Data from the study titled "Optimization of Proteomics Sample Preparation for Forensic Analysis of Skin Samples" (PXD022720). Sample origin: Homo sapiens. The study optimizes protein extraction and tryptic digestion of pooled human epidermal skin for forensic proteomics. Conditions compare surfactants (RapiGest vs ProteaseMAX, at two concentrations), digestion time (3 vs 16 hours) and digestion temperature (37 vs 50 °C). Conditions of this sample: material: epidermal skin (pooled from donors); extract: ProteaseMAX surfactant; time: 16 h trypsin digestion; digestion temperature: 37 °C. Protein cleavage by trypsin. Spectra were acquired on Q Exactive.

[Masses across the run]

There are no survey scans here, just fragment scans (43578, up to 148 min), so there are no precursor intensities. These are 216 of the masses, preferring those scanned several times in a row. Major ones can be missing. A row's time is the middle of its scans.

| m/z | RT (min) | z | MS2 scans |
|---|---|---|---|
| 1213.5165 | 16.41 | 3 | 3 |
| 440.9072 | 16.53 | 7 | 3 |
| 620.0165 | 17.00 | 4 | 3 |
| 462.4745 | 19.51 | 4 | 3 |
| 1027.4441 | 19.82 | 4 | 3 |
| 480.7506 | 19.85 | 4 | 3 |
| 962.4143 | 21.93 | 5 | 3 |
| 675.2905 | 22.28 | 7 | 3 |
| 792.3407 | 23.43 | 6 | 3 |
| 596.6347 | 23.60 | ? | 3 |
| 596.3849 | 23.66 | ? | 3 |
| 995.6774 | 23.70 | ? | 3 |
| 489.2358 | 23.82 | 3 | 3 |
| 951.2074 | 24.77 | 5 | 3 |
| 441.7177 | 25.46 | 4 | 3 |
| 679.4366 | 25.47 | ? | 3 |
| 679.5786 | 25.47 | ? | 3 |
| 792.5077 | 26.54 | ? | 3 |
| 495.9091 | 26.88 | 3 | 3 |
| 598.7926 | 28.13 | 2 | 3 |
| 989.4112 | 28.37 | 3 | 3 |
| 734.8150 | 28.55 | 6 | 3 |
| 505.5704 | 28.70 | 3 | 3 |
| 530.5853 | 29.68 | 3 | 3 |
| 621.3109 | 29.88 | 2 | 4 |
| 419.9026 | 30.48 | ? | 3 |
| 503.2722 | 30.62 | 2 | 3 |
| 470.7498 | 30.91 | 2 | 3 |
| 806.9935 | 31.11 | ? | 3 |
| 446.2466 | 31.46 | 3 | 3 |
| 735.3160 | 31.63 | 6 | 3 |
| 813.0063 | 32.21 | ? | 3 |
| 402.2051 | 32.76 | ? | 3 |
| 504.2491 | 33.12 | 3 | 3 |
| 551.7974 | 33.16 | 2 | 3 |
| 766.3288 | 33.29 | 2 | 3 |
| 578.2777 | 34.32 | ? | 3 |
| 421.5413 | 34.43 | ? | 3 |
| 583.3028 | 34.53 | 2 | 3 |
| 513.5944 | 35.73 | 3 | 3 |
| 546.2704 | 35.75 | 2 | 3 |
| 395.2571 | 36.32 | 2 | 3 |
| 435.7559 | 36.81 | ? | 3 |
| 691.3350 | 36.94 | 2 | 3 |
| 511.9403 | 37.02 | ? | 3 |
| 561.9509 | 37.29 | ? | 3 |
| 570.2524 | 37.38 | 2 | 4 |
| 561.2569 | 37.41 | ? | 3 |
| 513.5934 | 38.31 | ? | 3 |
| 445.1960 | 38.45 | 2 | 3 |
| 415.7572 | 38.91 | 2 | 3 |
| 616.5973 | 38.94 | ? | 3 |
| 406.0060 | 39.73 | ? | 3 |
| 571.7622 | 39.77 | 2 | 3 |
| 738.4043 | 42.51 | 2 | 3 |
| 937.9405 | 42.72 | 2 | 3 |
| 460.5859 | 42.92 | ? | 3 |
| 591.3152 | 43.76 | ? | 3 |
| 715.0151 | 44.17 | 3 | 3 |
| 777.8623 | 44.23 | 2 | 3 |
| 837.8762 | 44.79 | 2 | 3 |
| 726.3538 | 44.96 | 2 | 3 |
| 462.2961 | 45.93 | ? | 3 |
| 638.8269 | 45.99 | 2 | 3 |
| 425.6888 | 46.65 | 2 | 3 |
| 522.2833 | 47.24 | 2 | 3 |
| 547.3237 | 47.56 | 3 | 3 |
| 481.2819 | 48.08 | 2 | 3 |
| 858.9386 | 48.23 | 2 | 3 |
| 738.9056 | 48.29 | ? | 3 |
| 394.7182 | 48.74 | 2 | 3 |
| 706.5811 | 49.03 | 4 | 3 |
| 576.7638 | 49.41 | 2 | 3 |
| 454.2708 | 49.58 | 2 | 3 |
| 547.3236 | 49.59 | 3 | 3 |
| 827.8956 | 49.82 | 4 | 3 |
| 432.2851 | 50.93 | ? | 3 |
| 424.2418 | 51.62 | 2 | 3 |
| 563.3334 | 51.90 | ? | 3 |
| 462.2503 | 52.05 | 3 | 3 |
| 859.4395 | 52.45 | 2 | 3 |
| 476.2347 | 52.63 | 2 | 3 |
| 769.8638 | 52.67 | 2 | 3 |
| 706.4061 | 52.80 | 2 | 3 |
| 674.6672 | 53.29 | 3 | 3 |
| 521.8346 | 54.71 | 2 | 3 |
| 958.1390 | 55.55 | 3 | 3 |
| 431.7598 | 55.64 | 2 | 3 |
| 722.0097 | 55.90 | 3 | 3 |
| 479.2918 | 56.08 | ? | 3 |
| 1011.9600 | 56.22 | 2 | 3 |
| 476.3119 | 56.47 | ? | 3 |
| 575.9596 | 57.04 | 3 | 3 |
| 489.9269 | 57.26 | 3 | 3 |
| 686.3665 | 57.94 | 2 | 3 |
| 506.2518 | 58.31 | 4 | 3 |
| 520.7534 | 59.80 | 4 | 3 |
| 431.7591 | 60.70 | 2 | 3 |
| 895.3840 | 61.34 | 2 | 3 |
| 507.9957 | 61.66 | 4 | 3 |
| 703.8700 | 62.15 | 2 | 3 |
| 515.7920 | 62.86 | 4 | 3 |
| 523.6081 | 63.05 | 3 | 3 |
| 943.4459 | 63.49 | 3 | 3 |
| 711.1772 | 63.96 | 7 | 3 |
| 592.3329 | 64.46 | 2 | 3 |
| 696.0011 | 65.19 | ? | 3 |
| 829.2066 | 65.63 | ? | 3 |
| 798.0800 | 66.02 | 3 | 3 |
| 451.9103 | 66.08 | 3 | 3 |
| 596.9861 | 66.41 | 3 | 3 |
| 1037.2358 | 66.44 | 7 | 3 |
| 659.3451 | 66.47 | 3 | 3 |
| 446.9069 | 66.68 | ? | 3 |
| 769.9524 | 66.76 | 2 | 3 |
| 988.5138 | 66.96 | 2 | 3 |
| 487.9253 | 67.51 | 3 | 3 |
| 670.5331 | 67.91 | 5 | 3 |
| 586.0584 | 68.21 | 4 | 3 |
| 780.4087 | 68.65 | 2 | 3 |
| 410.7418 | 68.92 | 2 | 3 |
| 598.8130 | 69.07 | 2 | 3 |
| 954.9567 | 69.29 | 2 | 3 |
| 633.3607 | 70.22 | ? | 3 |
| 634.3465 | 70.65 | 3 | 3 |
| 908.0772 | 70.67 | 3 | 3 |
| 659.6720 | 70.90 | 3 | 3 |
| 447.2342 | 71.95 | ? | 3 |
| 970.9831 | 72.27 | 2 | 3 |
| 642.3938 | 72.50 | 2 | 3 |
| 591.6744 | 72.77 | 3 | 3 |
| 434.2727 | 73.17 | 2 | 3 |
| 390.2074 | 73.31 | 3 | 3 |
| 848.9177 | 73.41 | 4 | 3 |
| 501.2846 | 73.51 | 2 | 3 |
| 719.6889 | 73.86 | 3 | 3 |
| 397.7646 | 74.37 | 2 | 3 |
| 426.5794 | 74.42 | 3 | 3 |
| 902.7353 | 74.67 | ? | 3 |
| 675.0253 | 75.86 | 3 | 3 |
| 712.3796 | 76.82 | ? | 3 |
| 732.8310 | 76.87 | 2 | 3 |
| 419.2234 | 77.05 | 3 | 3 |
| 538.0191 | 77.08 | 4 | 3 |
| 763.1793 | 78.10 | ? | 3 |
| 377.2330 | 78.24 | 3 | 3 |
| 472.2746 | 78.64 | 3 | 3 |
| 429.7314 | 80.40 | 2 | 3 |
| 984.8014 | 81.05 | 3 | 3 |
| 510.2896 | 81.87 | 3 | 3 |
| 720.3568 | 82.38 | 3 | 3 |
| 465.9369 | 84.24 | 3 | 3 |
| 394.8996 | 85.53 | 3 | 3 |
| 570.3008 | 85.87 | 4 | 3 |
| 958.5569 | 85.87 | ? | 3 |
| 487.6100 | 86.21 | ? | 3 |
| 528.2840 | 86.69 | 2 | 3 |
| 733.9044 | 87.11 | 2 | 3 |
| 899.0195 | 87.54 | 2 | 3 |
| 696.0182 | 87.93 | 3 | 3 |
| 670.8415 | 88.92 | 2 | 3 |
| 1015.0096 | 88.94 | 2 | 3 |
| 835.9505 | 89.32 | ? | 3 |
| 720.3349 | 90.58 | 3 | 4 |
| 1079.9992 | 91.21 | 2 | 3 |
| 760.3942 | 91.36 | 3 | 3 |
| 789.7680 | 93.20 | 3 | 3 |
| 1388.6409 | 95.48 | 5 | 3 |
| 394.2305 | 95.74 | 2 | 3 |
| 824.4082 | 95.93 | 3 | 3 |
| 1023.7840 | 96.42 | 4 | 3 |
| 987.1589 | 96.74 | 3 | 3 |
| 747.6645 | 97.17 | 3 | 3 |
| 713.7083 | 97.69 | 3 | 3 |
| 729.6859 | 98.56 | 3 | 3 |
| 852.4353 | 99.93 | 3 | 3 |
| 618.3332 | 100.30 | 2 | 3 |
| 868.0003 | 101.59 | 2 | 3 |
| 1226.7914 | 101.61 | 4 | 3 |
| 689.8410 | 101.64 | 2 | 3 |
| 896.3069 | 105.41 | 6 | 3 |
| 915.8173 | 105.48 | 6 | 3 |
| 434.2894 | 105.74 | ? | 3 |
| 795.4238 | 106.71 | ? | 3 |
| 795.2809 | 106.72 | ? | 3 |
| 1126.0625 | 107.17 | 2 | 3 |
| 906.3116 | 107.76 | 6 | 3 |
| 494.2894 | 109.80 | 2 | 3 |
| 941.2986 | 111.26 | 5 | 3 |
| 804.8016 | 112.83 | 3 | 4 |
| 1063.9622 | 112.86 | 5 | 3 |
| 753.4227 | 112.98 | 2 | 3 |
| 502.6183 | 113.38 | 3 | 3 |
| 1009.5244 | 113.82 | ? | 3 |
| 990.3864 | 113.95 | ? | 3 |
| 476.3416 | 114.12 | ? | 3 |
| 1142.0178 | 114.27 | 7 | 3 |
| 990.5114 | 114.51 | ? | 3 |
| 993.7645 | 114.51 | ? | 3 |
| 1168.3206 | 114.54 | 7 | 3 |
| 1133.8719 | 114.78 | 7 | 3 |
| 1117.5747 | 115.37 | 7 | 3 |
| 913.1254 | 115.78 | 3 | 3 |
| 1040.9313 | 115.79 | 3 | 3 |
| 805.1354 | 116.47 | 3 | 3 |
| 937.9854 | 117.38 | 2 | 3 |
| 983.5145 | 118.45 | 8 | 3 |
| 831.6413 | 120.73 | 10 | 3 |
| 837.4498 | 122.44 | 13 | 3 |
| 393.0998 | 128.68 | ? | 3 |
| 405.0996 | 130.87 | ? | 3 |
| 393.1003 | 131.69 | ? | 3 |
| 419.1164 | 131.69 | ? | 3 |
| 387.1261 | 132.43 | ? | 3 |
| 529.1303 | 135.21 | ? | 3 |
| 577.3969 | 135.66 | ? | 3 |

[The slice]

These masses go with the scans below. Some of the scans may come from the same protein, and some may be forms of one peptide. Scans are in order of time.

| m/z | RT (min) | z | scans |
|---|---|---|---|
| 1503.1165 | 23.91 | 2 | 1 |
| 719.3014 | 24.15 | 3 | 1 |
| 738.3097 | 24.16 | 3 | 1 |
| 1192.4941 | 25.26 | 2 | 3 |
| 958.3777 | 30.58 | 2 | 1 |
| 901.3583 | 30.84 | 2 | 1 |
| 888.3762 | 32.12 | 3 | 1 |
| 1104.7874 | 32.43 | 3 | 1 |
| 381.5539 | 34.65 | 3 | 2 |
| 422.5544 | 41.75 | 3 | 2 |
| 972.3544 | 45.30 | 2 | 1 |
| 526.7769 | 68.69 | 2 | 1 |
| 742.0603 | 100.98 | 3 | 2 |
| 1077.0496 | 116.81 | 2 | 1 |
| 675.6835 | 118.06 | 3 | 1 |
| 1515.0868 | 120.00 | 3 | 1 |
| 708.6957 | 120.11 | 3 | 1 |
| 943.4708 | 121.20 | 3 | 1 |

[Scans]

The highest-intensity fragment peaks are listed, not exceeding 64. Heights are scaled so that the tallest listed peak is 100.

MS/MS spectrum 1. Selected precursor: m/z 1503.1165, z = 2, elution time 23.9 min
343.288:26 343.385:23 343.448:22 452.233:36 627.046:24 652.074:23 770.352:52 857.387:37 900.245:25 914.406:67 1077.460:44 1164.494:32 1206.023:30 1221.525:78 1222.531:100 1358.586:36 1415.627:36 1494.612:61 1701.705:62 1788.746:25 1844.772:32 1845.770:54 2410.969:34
Proposed peptides:
#1 GSGGSSYGSGGGSYGSGGGGGGHGSYGSGSSSGGYR 0.90
Source protein: Keratin, type II cytoskeletal 1 (KRT1, P04264) (or a close relative)
Ions assigned: y4 = 452.23, y8 = 770.35, y9 = 857.39, y10 = 914.41, y11 = 1077.46, y12 = 1164.49, y13 = 1221.53, y13 isotope = 1222.53, y14 = 1358.59, precursor-NH3²⁺ = 1494.61, y22 = 1844.77, y22 isotope = 1845.77

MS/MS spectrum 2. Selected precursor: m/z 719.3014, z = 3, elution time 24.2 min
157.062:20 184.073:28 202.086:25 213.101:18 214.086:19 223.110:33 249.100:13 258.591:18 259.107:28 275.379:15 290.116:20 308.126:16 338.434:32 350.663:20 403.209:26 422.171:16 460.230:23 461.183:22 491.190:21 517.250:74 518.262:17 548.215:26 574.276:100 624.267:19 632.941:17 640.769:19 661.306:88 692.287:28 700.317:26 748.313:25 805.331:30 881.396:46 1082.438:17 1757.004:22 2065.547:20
Proposed peptides:
#1 GGYGSGGSSYGSGGGSYGSGGGGGGGR 0.90
Source protein: Keratin, type II cytoskeletal 1 (KRT1, P04264) (or a close relative)
Ions assigned: int GSG-H2O = 184.07, int GSG = 202.09, int GSGG = 259.11, int YGS-H2O = 290.12, int YGS = 308.13, y10-H2O²⁺ = 350.66, y5 = 403.21, b5 = 422.17, y6 = 460.23, b6-H2O = 461.18, y7 = 517.25, y8 = 574.28, y9 = 661.31, y10-H2O = 700.32, y11 = 881.40

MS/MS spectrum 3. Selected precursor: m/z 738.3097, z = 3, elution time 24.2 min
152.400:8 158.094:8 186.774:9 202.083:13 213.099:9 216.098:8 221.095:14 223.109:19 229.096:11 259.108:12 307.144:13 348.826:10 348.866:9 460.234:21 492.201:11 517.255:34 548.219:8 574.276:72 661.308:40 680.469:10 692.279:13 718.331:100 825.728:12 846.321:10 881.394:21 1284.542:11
Against scan 2, the neutral mass is about 57.02 Da heavier. Shared peaks include scan 2's y6, y7, y8, y9 and y11.
Proposed peptides:
#1 GGGYGSGGSSYGSGGGSYGSGGGGGGGR 0.60
#2 anything else 0.40
Source protein: Keratin, type II cytoskeletal 1 (KRT1, P04264) (or a close relative), if the peptide is right
Ions assigned: y1-NH3 = 158.09, int GSG = 202.08, int GY = 221.10, int GGGG = 229.10, int GSGG = 259.11, y6 = 460.23, y7 = 517.26, y8 = 574.28, y9 = 661.31, y10 = 718.33, y11 = 881.39

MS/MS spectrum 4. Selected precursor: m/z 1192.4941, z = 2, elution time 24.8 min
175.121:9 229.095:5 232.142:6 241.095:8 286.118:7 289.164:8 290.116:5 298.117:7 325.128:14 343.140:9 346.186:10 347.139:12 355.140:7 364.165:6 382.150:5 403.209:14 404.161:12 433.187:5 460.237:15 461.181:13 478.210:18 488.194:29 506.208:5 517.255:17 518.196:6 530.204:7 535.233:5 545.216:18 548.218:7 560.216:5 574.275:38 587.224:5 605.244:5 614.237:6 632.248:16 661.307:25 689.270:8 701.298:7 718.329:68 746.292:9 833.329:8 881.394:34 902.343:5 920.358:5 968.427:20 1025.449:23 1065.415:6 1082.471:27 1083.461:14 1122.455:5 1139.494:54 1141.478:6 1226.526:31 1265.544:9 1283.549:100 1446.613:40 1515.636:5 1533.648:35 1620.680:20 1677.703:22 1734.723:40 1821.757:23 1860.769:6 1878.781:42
Against scan 2, the neutral mass is about 228.09 Da heavier. Recurring here: that scan's y5, y7, y8, y9 and y11.
Proposed peptides:
#1 GGGGGGYGSGGSSYGSGGGSYGSGGGGGGGR 0.99
Source protein: Keratin, type II cytoskeletal 1 (KRT1, P04264) (or a close relative)
Ions assigned: y1 = 175.12, b4 = 229.10, y2 = 232.14, b5 = 286.12, y3 = 289.16, b6-H2O = 325.13, b6 = 343.14, y4 = 346.19, y5 = 403.21, a7 = 478.21, b7-H2O = 488.19, b7 = 506.21, y7 = 517.26, b8-H2O = 545.22, y8 = 574.28, b9-H2O = 632.25, y9 = 661.31, b10-H2O = 689.27, y10-NH3 = 701.30, y10 = 718.33, b11-H2O = 746.29, b12-H2O = 833.33, y11 = 881.39, b13-H2O = 920.36, y12 = 968.43, y13 = 1025.45, y14 = 1082.47, y15 = 1139.49, y16 = 1226.53, y17-H2O = 1265.54, y17 = 1283.55, y18 = 1446.61, y19-H2O = 1515.64, y19 = 1533.65, y20 = 1620.68, y21 = 1677.70, y22 = 1734.72, y23 = 1821.76, y24-H2O = 1860.77, y24 = 1878.78

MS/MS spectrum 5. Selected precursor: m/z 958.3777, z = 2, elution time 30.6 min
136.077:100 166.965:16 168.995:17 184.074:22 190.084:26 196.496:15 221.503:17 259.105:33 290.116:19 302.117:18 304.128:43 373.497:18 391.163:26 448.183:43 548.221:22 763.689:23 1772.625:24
Proposed peptides:
#1 GSYGSGGSSYGSGGGSYGSGGGGG 0.60
#2 anything else 0.40
Source protein: Keratin, type II cytoskeletal 1 (KRT1, P04264) (or a close relative), if the peptide is right
Ions assigned: imm(Y) = 136.08, y3 = 190.08, int GSGG = 259.11, b3-H2O = 290.12, y5 = 304.13, y6 = 391.16, y7 = 448.18, b7-H2O = 548.22

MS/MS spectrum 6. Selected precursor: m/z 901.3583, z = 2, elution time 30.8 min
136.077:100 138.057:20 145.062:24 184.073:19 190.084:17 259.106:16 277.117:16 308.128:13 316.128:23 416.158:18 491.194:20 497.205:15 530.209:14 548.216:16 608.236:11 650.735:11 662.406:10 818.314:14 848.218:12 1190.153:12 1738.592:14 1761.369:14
Proposed peptides:
#1 GSYGSGGSSYGSGGGSYGSGGG 0.60
#2 anything else 0.40
Source protein: Keratin, type II cytoskeletal 1 (KRT1, P04264) (or a close relative), if the peptide is right
Ions assigned: imm(Y) = 136.08, b2 = 145.06, y3 = 190.08, y4-H2O = 259.11, y4 = 277.12, b3 = 308.13, y5-H2O = 316.13, b6-H2O = 491.19, y6 = 497.21, b7-H2O = 548.22

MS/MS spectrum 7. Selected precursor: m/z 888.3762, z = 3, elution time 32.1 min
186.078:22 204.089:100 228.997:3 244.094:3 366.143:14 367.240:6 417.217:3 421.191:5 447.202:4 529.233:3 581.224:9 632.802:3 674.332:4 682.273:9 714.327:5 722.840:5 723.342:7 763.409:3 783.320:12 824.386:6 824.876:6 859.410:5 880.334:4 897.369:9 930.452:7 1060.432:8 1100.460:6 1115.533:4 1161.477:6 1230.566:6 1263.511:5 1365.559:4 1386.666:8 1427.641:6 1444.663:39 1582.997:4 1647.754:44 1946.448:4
Proposed peptides:
#1 LGLTYNTTC(cam)C(cam)NK plus an N-glycan near 1216 Da; its composition is open, taking the precursor as the M+2 isotope peak 0.90
Source protein: Lymphocyte antigen 6 complex locus protein G6c (LY6G6C, O95867)
Ions assigned: HexNAc-H2O = 186.08, HexNAc = 204.09, HexHexNAc = 366.14, b4-H2O = 367.24, y3 = 421.19, y4 = 581.22, y5 = 682.27, Y0²⁺ = 722.84, Y0²⁺ isotope = 723.34, b7 = 763.41, y6 = 783.32, Y1²⁺ = 824.39, y7-NH3 = 880.33, y7 = 897.37, y8 = 1060.43, y9 = 1161.48, Y0 = 1444.66, Y1 = 1647.75

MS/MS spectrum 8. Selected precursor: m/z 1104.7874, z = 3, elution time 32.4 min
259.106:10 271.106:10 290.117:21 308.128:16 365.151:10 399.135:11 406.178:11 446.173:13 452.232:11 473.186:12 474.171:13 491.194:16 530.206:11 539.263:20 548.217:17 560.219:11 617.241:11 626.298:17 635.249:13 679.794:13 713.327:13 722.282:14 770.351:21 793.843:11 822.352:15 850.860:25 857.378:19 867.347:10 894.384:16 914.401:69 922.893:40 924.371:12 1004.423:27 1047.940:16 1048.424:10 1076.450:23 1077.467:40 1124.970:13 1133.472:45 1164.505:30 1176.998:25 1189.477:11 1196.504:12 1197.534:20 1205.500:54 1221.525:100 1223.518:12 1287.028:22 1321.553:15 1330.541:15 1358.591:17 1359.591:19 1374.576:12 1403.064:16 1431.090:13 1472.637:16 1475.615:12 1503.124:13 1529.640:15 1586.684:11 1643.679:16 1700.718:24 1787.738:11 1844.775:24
Relative to scan 1, the neutral mass is about 307.12 Da heavier. Recurring here: scan 1's y8, y9, y10, y11, y12, y13, y14 and y22.
Proposed peptides:
#1 GSYGSGGSSYGSGGGSYGSGGGGGGHGSYGSGSSSGGYR 0.99
Source protein: Keratin, type II cytoskeletal 1 (KRT1, P04264) (or a close relative)
Ions assigned: int GSGG = 259.11, b3-H2O = 290.12, b3 = 308.13, b4 = 365.15, y4 = 452.23, b6-H2O = 491.19, y5 = 539.26, b7-H2O = 548.22, y6 = 626.30, b8-H2O = 635.25, y14²⁺ = 679.79, y7 = 713.33, b9-H2O = 722.28, y8 = 770.35, y18²⁺ = 793.84, y19²⁺ = 822.35, y20²⁺ = 850.86, y9 = 857.38, y21²⁺ = 894.38, y10 = 914.40, y22²⁺ = 922.89, y23²⁺ = 1004.42, y24²⁺ = 1047.94, y25²⁺ = 1076.45, y11 = 1077.47, y27-NH3²⁺ = 1124.97, y27²⁺ = 1133.47, y12 = 1164.51, y28²⁺ = 1177.00, y29-H2O²⁺ = 1196.50, y29²⁺ = 1205.50, y13 = 1221.53, y30²⁺ = 1287.03, y31-H2O²⁺ = 1321.55, y31²⁺ = 1330.54, y14 = 1358.59, y14 isotope = 1359.59, y34²⁺ = 1431.09, y16 = 1472.64, y36²⁺ = 1503.12, y17 = 1529.64, y18 = 1586.68, y19 = 1643.68, y20 = 1700.72, y21 = 1787.74, y22 = 1844.78

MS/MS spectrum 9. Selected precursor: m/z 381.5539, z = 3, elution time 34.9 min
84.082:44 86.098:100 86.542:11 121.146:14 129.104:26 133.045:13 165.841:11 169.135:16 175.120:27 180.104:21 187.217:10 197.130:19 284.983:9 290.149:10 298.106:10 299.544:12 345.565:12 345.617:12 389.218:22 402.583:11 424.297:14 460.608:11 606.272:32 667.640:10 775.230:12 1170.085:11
Proposed peptides:
#1 KVPVLGC(cam)VDR 0.99
Source protein: Lymphocyte antigen 6 complex locus protein G6c (LY6G6C, O95867)
Ions assigned: imm(K-NH3) = 84.08, imm(L/I) = 86.10, imm(C(cam)) = 133.05, int VP-CO = 169.14, y1 = 175.12, int VP = 197.13, y2 = 290.15, y3 = 389.22, b4 = 424.30, y5 = 606.27

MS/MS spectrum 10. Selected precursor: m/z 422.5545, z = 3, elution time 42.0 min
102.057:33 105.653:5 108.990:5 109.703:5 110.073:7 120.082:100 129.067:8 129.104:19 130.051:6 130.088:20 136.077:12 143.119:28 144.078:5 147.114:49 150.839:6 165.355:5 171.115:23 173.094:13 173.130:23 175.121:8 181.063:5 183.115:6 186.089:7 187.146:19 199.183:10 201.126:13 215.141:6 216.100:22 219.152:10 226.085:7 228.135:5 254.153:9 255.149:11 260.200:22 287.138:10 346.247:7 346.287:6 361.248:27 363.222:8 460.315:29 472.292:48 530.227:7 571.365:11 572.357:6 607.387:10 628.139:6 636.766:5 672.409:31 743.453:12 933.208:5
Proposed peptides:
#1 TNAENEFVTIK 0.99
Source protein: Keratin, type II cytoskeletal 1 (KRT1, P04264) (or a close relative)
Ions assigned: imm(E) = 102.06, imm(F) = 120.08, y1-H2O = 129.10, y1-NH3 = 130.09, y1 = 147.11, b2 = 216.10, y2 = 260.20, b3 = 287.14, y3 = 361.25, y4 = 460.32, b5 = 530.23, y5 = 607.39

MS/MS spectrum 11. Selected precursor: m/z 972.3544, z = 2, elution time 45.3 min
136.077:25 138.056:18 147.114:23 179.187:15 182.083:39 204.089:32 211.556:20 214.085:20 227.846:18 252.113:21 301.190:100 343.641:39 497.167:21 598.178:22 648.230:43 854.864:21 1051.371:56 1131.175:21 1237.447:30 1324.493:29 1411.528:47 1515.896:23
Proposed peptides: none found

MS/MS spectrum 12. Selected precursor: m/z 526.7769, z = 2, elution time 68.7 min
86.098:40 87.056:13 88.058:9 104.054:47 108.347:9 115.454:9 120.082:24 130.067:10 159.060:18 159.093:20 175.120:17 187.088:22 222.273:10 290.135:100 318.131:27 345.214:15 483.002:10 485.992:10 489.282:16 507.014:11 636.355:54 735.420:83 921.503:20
Proposed peptides:
#1 MWVFSNLR 0.99
Source protein: Lymphocyte antigen 6 complex locus protein G6c (LY6G6C, O95867)
Ions assigned: imm(L/I) = 86.10, imm(N) = 87.06, imm(M) = 104.05, imm(F) = 120.08, imm(W) = 159.09, y1 = 175.12, a2 = 290.14, b2 = 318.13, y4 = 489.28, y5 = 636.36, y6 = 735.42, y7 = 921.50

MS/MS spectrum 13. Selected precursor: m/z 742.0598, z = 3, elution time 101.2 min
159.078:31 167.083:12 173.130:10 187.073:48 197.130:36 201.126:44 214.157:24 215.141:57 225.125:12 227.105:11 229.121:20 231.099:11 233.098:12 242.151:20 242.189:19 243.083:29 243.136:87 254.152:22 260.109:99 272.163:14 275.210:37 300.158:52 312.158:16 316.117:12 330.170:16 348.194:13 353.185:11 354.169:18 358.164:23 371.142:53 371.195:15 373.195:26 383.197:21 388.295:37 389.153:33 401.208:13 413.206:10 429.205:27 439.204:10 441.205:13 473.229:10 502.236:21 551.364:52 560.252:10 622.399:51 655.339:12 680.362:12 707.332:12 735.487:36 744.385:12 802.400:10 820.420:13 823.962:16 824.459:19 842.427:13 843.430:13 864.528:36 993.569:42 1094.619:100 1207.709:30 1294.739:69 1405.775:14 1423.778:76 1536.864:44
Proposed peptides:
#1 ADLEMQIESLTEELAYLKK 0.99
Source protein: Keratin, type I cytoskeletal 10 (KRT10, P13645) (or a close relative)
Ions assigned: a2 = 159.08, int SL-CO = 173.13, b2 = 187.07, int LT-H2O = 197.13, int SL = 201.13, int QI-CO = 214.16, int LT = 215.14, int LE-H2O = 225.13, int DL = 229.12, int TE = 231.10, int QI = 242.15, int LK = 242.19, int LE = 243.14, int MQ = 260.11, a3 = 272.16, y2 = 275.21, b3 = 300.16, int IES-H2O = 312.16, int IES = 330.17, int LAY = 348.19, int QIE-H2O = 353.19, int DLE = 358.16, int EMQ-H2O = 371.14, int QIE = 371.20, int MQI = 373.20, y3 = 388.30, int EMQ = 389.15, a4 = 401.21, b4 = 429.21, int LTEE = 473.23, int LEMQ = 502.24, y4 = 551.36, b5 = 560.25, y5 = 622.40, y6 = 735.49, y14-H2O²⁺ = 823.96, y14-NH3²⁺ = 824.46, y7 = 864.53, y8 = 993.57, y9 = 1094.62, y10 = 1207.71, y11 = 1294.74, y12-H2O = 1405.78, y12 = 1423.78, y13 = 1536.86

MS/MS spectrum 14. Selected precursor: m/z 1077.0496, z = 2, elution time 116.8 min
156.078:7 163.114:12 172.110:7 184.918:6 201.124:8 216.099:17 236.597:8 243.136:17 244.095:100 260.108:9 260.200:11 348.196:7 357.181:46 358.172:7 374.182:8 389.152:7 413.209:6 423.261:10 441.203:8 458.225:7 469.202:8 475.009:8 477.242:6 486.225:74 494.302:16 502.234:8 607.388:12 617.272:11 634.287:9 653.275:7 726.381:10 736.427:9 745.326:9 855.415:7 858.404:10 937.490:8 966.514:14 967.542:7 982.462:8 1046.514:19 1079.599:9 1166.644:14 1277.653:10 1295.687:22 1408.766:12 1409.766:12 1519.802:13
Proposed peptides:
#1 (cam)-ADLEMQIESLTEELAYLK 0.75
#2 anything else 0.25
Source protein: Keratin, type I cytoskeletal 10 (KRT10, P13645) (or a close relative), if the peptide is right
Ions assigned: int SL = 201.12, a2 = 216.10, int LE = 243.14, b2 = 244.10, int MQ = 260.11, y2 = 260.20, int LAY = 348.20, b3 = 357.18, int EMQ = 389.15, y3 = 423.26, int ELAY = 477.24, b4 = 486.23, y4 = 494.30, int LEMQ = 502.23, y5 = 607.39, b5 = 617.27, y6 = 736.43, b6 = 745.33, b7 = 858.40, y8 = 966.51, y9 = 1079.60, y10 = 1166.64, y11 = 1295.69, y12 = 1408.77, y12 isotope = 1409.77, y13-NH3 = 1519.80

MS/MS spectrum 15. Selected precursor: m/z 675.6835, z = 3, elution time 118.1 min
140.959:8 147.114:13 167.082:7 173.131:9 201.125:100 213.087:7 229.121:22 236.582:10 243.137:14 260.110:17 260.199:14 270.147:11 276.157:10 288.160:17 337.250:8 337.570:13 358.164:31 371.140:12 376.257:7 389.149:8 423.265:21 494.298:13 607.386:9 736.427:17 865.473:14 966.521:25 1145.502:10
Proposed peptides:
#1 DLEMQIESLTEELAYLK 0.99
Source protein: Keratin, type I cytoskeletal 10 (KRT10, P13645) (or a close relative)
Ions assigned: y1 = 147.11, a2 = 201.13, b2 = 229.12, int LE = 243.14, int MQ = 260.11, y2 = 260.20, b3 = 358.16, y3 = 423.27, y4 = 494.30, y5 = 607.39, y6 = 736.43, y7 = 865.47, y8 = 966.52

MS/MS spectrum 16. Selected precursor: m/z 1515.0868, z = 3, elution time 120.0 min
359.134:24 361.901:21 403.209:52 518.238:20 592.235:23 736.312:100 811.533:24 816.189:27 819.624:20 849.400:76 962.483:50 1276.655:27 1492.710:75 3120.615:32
Proposed peptides:
#1 LDNLQQEIDFLTALYQAELSQM(ox)QTQISETNVILSMDNNR 0.60
#2 anything else 0.40
Source protein: Keratin, type II cytoskeletal 1 (KRT1, P04264) (or a close relative), if the peptide is right
Ions assigned: y3 = 403.21, y4 = 518.24, y6 = 736.31, y7 = 849.40, y8 = 962.48, y11 = 1276.66, y13 = 1492.71

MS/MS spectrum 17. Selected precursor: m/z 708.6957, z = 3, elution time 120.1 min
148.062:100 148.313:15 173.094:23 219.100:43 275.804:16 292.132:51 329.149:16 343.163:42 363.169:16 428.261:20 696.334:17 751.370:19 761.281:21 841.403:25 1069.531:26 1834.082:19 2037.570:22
Proposed peptides:
#1 LDNLQQEIDFLTALYQAE 0.90
Source protein: Keratin, type II cytoskeletal 1 (KRT1, P04264) (or a close relative)
Ions assigned: y1 = 148.06, int TA = 173.09, y2 = 219.10, int YQ = 292.13, y3-H2O = 329.15, b3 = 343.16, int YQA = 363.17, b7 = 841.40, b9 = 1069.53

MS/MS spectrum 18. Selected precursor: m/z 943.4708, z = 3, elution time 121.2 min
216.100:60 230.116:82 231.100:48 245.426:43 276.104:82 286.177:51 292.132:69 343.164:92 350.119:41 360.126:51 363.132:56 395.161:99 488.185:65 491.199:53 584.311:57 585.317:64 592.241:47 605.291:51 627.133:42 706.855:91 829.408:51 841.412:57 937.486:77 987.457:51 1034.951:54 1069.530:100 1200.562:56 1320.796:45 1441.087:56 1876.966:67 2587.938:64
Compared with scan 17, the neutral mass is about 704.33 Da heavier. The peaks in common include scan 17's b3, b7 and b9.
Proposed peptides:
#1 LDNLQQEIDFLTALYQAELSQM(ox)QT 0.60
#2 anything else 0.40
Source protein: Keratin, type II cytoskeletal 1 (KRT1, P04264) (or a close relative), if the peptide is right
Ions assigned: y2-H2O = 230.12, y2-NH3 = 231.10, int LTA = 286.18, b3 = 343.16, y3 = 395.16, int SQM(ox)Q = 491.20, b5 = 584.31, y5-H2O = 592.24, b7 = 841.41, b8-NH3 = 937.49, b9 = 1069.53

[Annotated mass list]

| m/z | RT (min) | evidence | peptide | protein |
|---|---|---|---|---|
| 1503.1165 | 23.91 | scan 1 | GSGGSSYGSGGGSYGSGGGGGGHGSYGSGSSSGGYR | KRT1 (or a close relative) |
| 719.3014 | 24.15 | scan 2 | GGYGSGGSSYGSGGGSYGSGGGGGGGR | KRT1 (or a close relative) |
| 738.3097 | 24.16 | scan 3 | GGGYGSGGSSYGSGGGSYGSGGGGGGGR (uncertain) | KRT1 (or a close relative), if the peptide is right |
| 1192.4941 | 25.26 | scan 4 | GGGGGGYGSGGSSYGSGGGSYGSGGGGGGGR | KRT1 (or a close relative) |
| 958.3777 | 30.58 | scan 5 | GSYGSGGSSYGSGGGSYGSGGGGG (uncertain) | KRT1 (or a close relative), if the peptide is right |
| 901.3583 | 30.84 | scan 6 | GSYGSGGSSYGSGGGSYGSGGG (uncertain) | KRT1 (or a close relative), if the peptide is right |
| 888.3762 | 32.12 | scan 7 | LGLTYNTTC(cam)C(cam)NK, glycosylated (about 1216 Da of glycan, composition uncertain), taking the precursor as the M+2 isotope peak | LY6G6C |
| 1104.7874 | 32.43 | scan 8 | GSYGSGGSSYGSGGGSYGSGGGGGGHGSYGSGSSSGGYR | KRT1 (or a close relative) |
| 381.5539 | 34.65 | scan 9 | KVPVLGC(cam)VDR | LY6G6C |
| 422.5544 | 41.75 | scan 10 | TNAENEFVTIK | KRT1 (or a close relative) |
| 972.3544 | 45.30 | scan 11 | not assigned | - |
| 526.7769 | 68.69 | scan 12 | MWVFSNLR | LY6G6C |
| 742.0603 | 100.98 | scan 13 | ADLEMQIESLTEELAYLKK | KRT10 (or a close relative) |
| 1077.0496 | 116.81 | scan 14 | (cam)-ADLEMQIESLTEELAYLK (uncertain) | KRT10 (or a close relative), if the peptide is right |
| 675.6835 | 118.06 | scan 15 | DLEMQIESLTEELAYLK | KRT10 (or a close relative) |
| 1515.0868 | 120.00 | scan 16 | LDNLQQEIDFLTALYQAELSQM(ox)QTQISETNVILSMDNNR (uncertain) | KRT1 (or a close relative), if the peptide is right |
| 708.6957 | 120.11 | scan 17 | LDNLQQEIDFLTALYQAE | KRT1 (or a close relative) |
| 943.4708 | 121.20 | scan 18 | LDNLQQEIDFLTALYQAELSQM(ox)QT (uncertain) | KRT1 (or a close relative), if the peptide is right |

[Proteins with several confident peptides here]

- Scans 1, 2, 4, 8, 10 and 17: 6 peptides of Keratin, type II cytoskeletal 1 (KRT1, P04264). These scans cover residues 278-288, 305-322 and 519-588 of its 644 residues. Scans 3, 5, 6, 16 and 18 may belong here too.
- Scans 7, 9 and 12: 3 peptides of Lymphocyte antigen 6 complex locus protein G6c (LY6G6C, O95867). These scans cover residues 27-36, 57-64 and 83-94 of its 125 residues.
- Scans 13 and 15: 2 peptides of Keratin, type I cytoskeletal 10 (KRT10, P13645). These scans cover residues 267-285 of its 584 residues. Scan 14 may belong here too.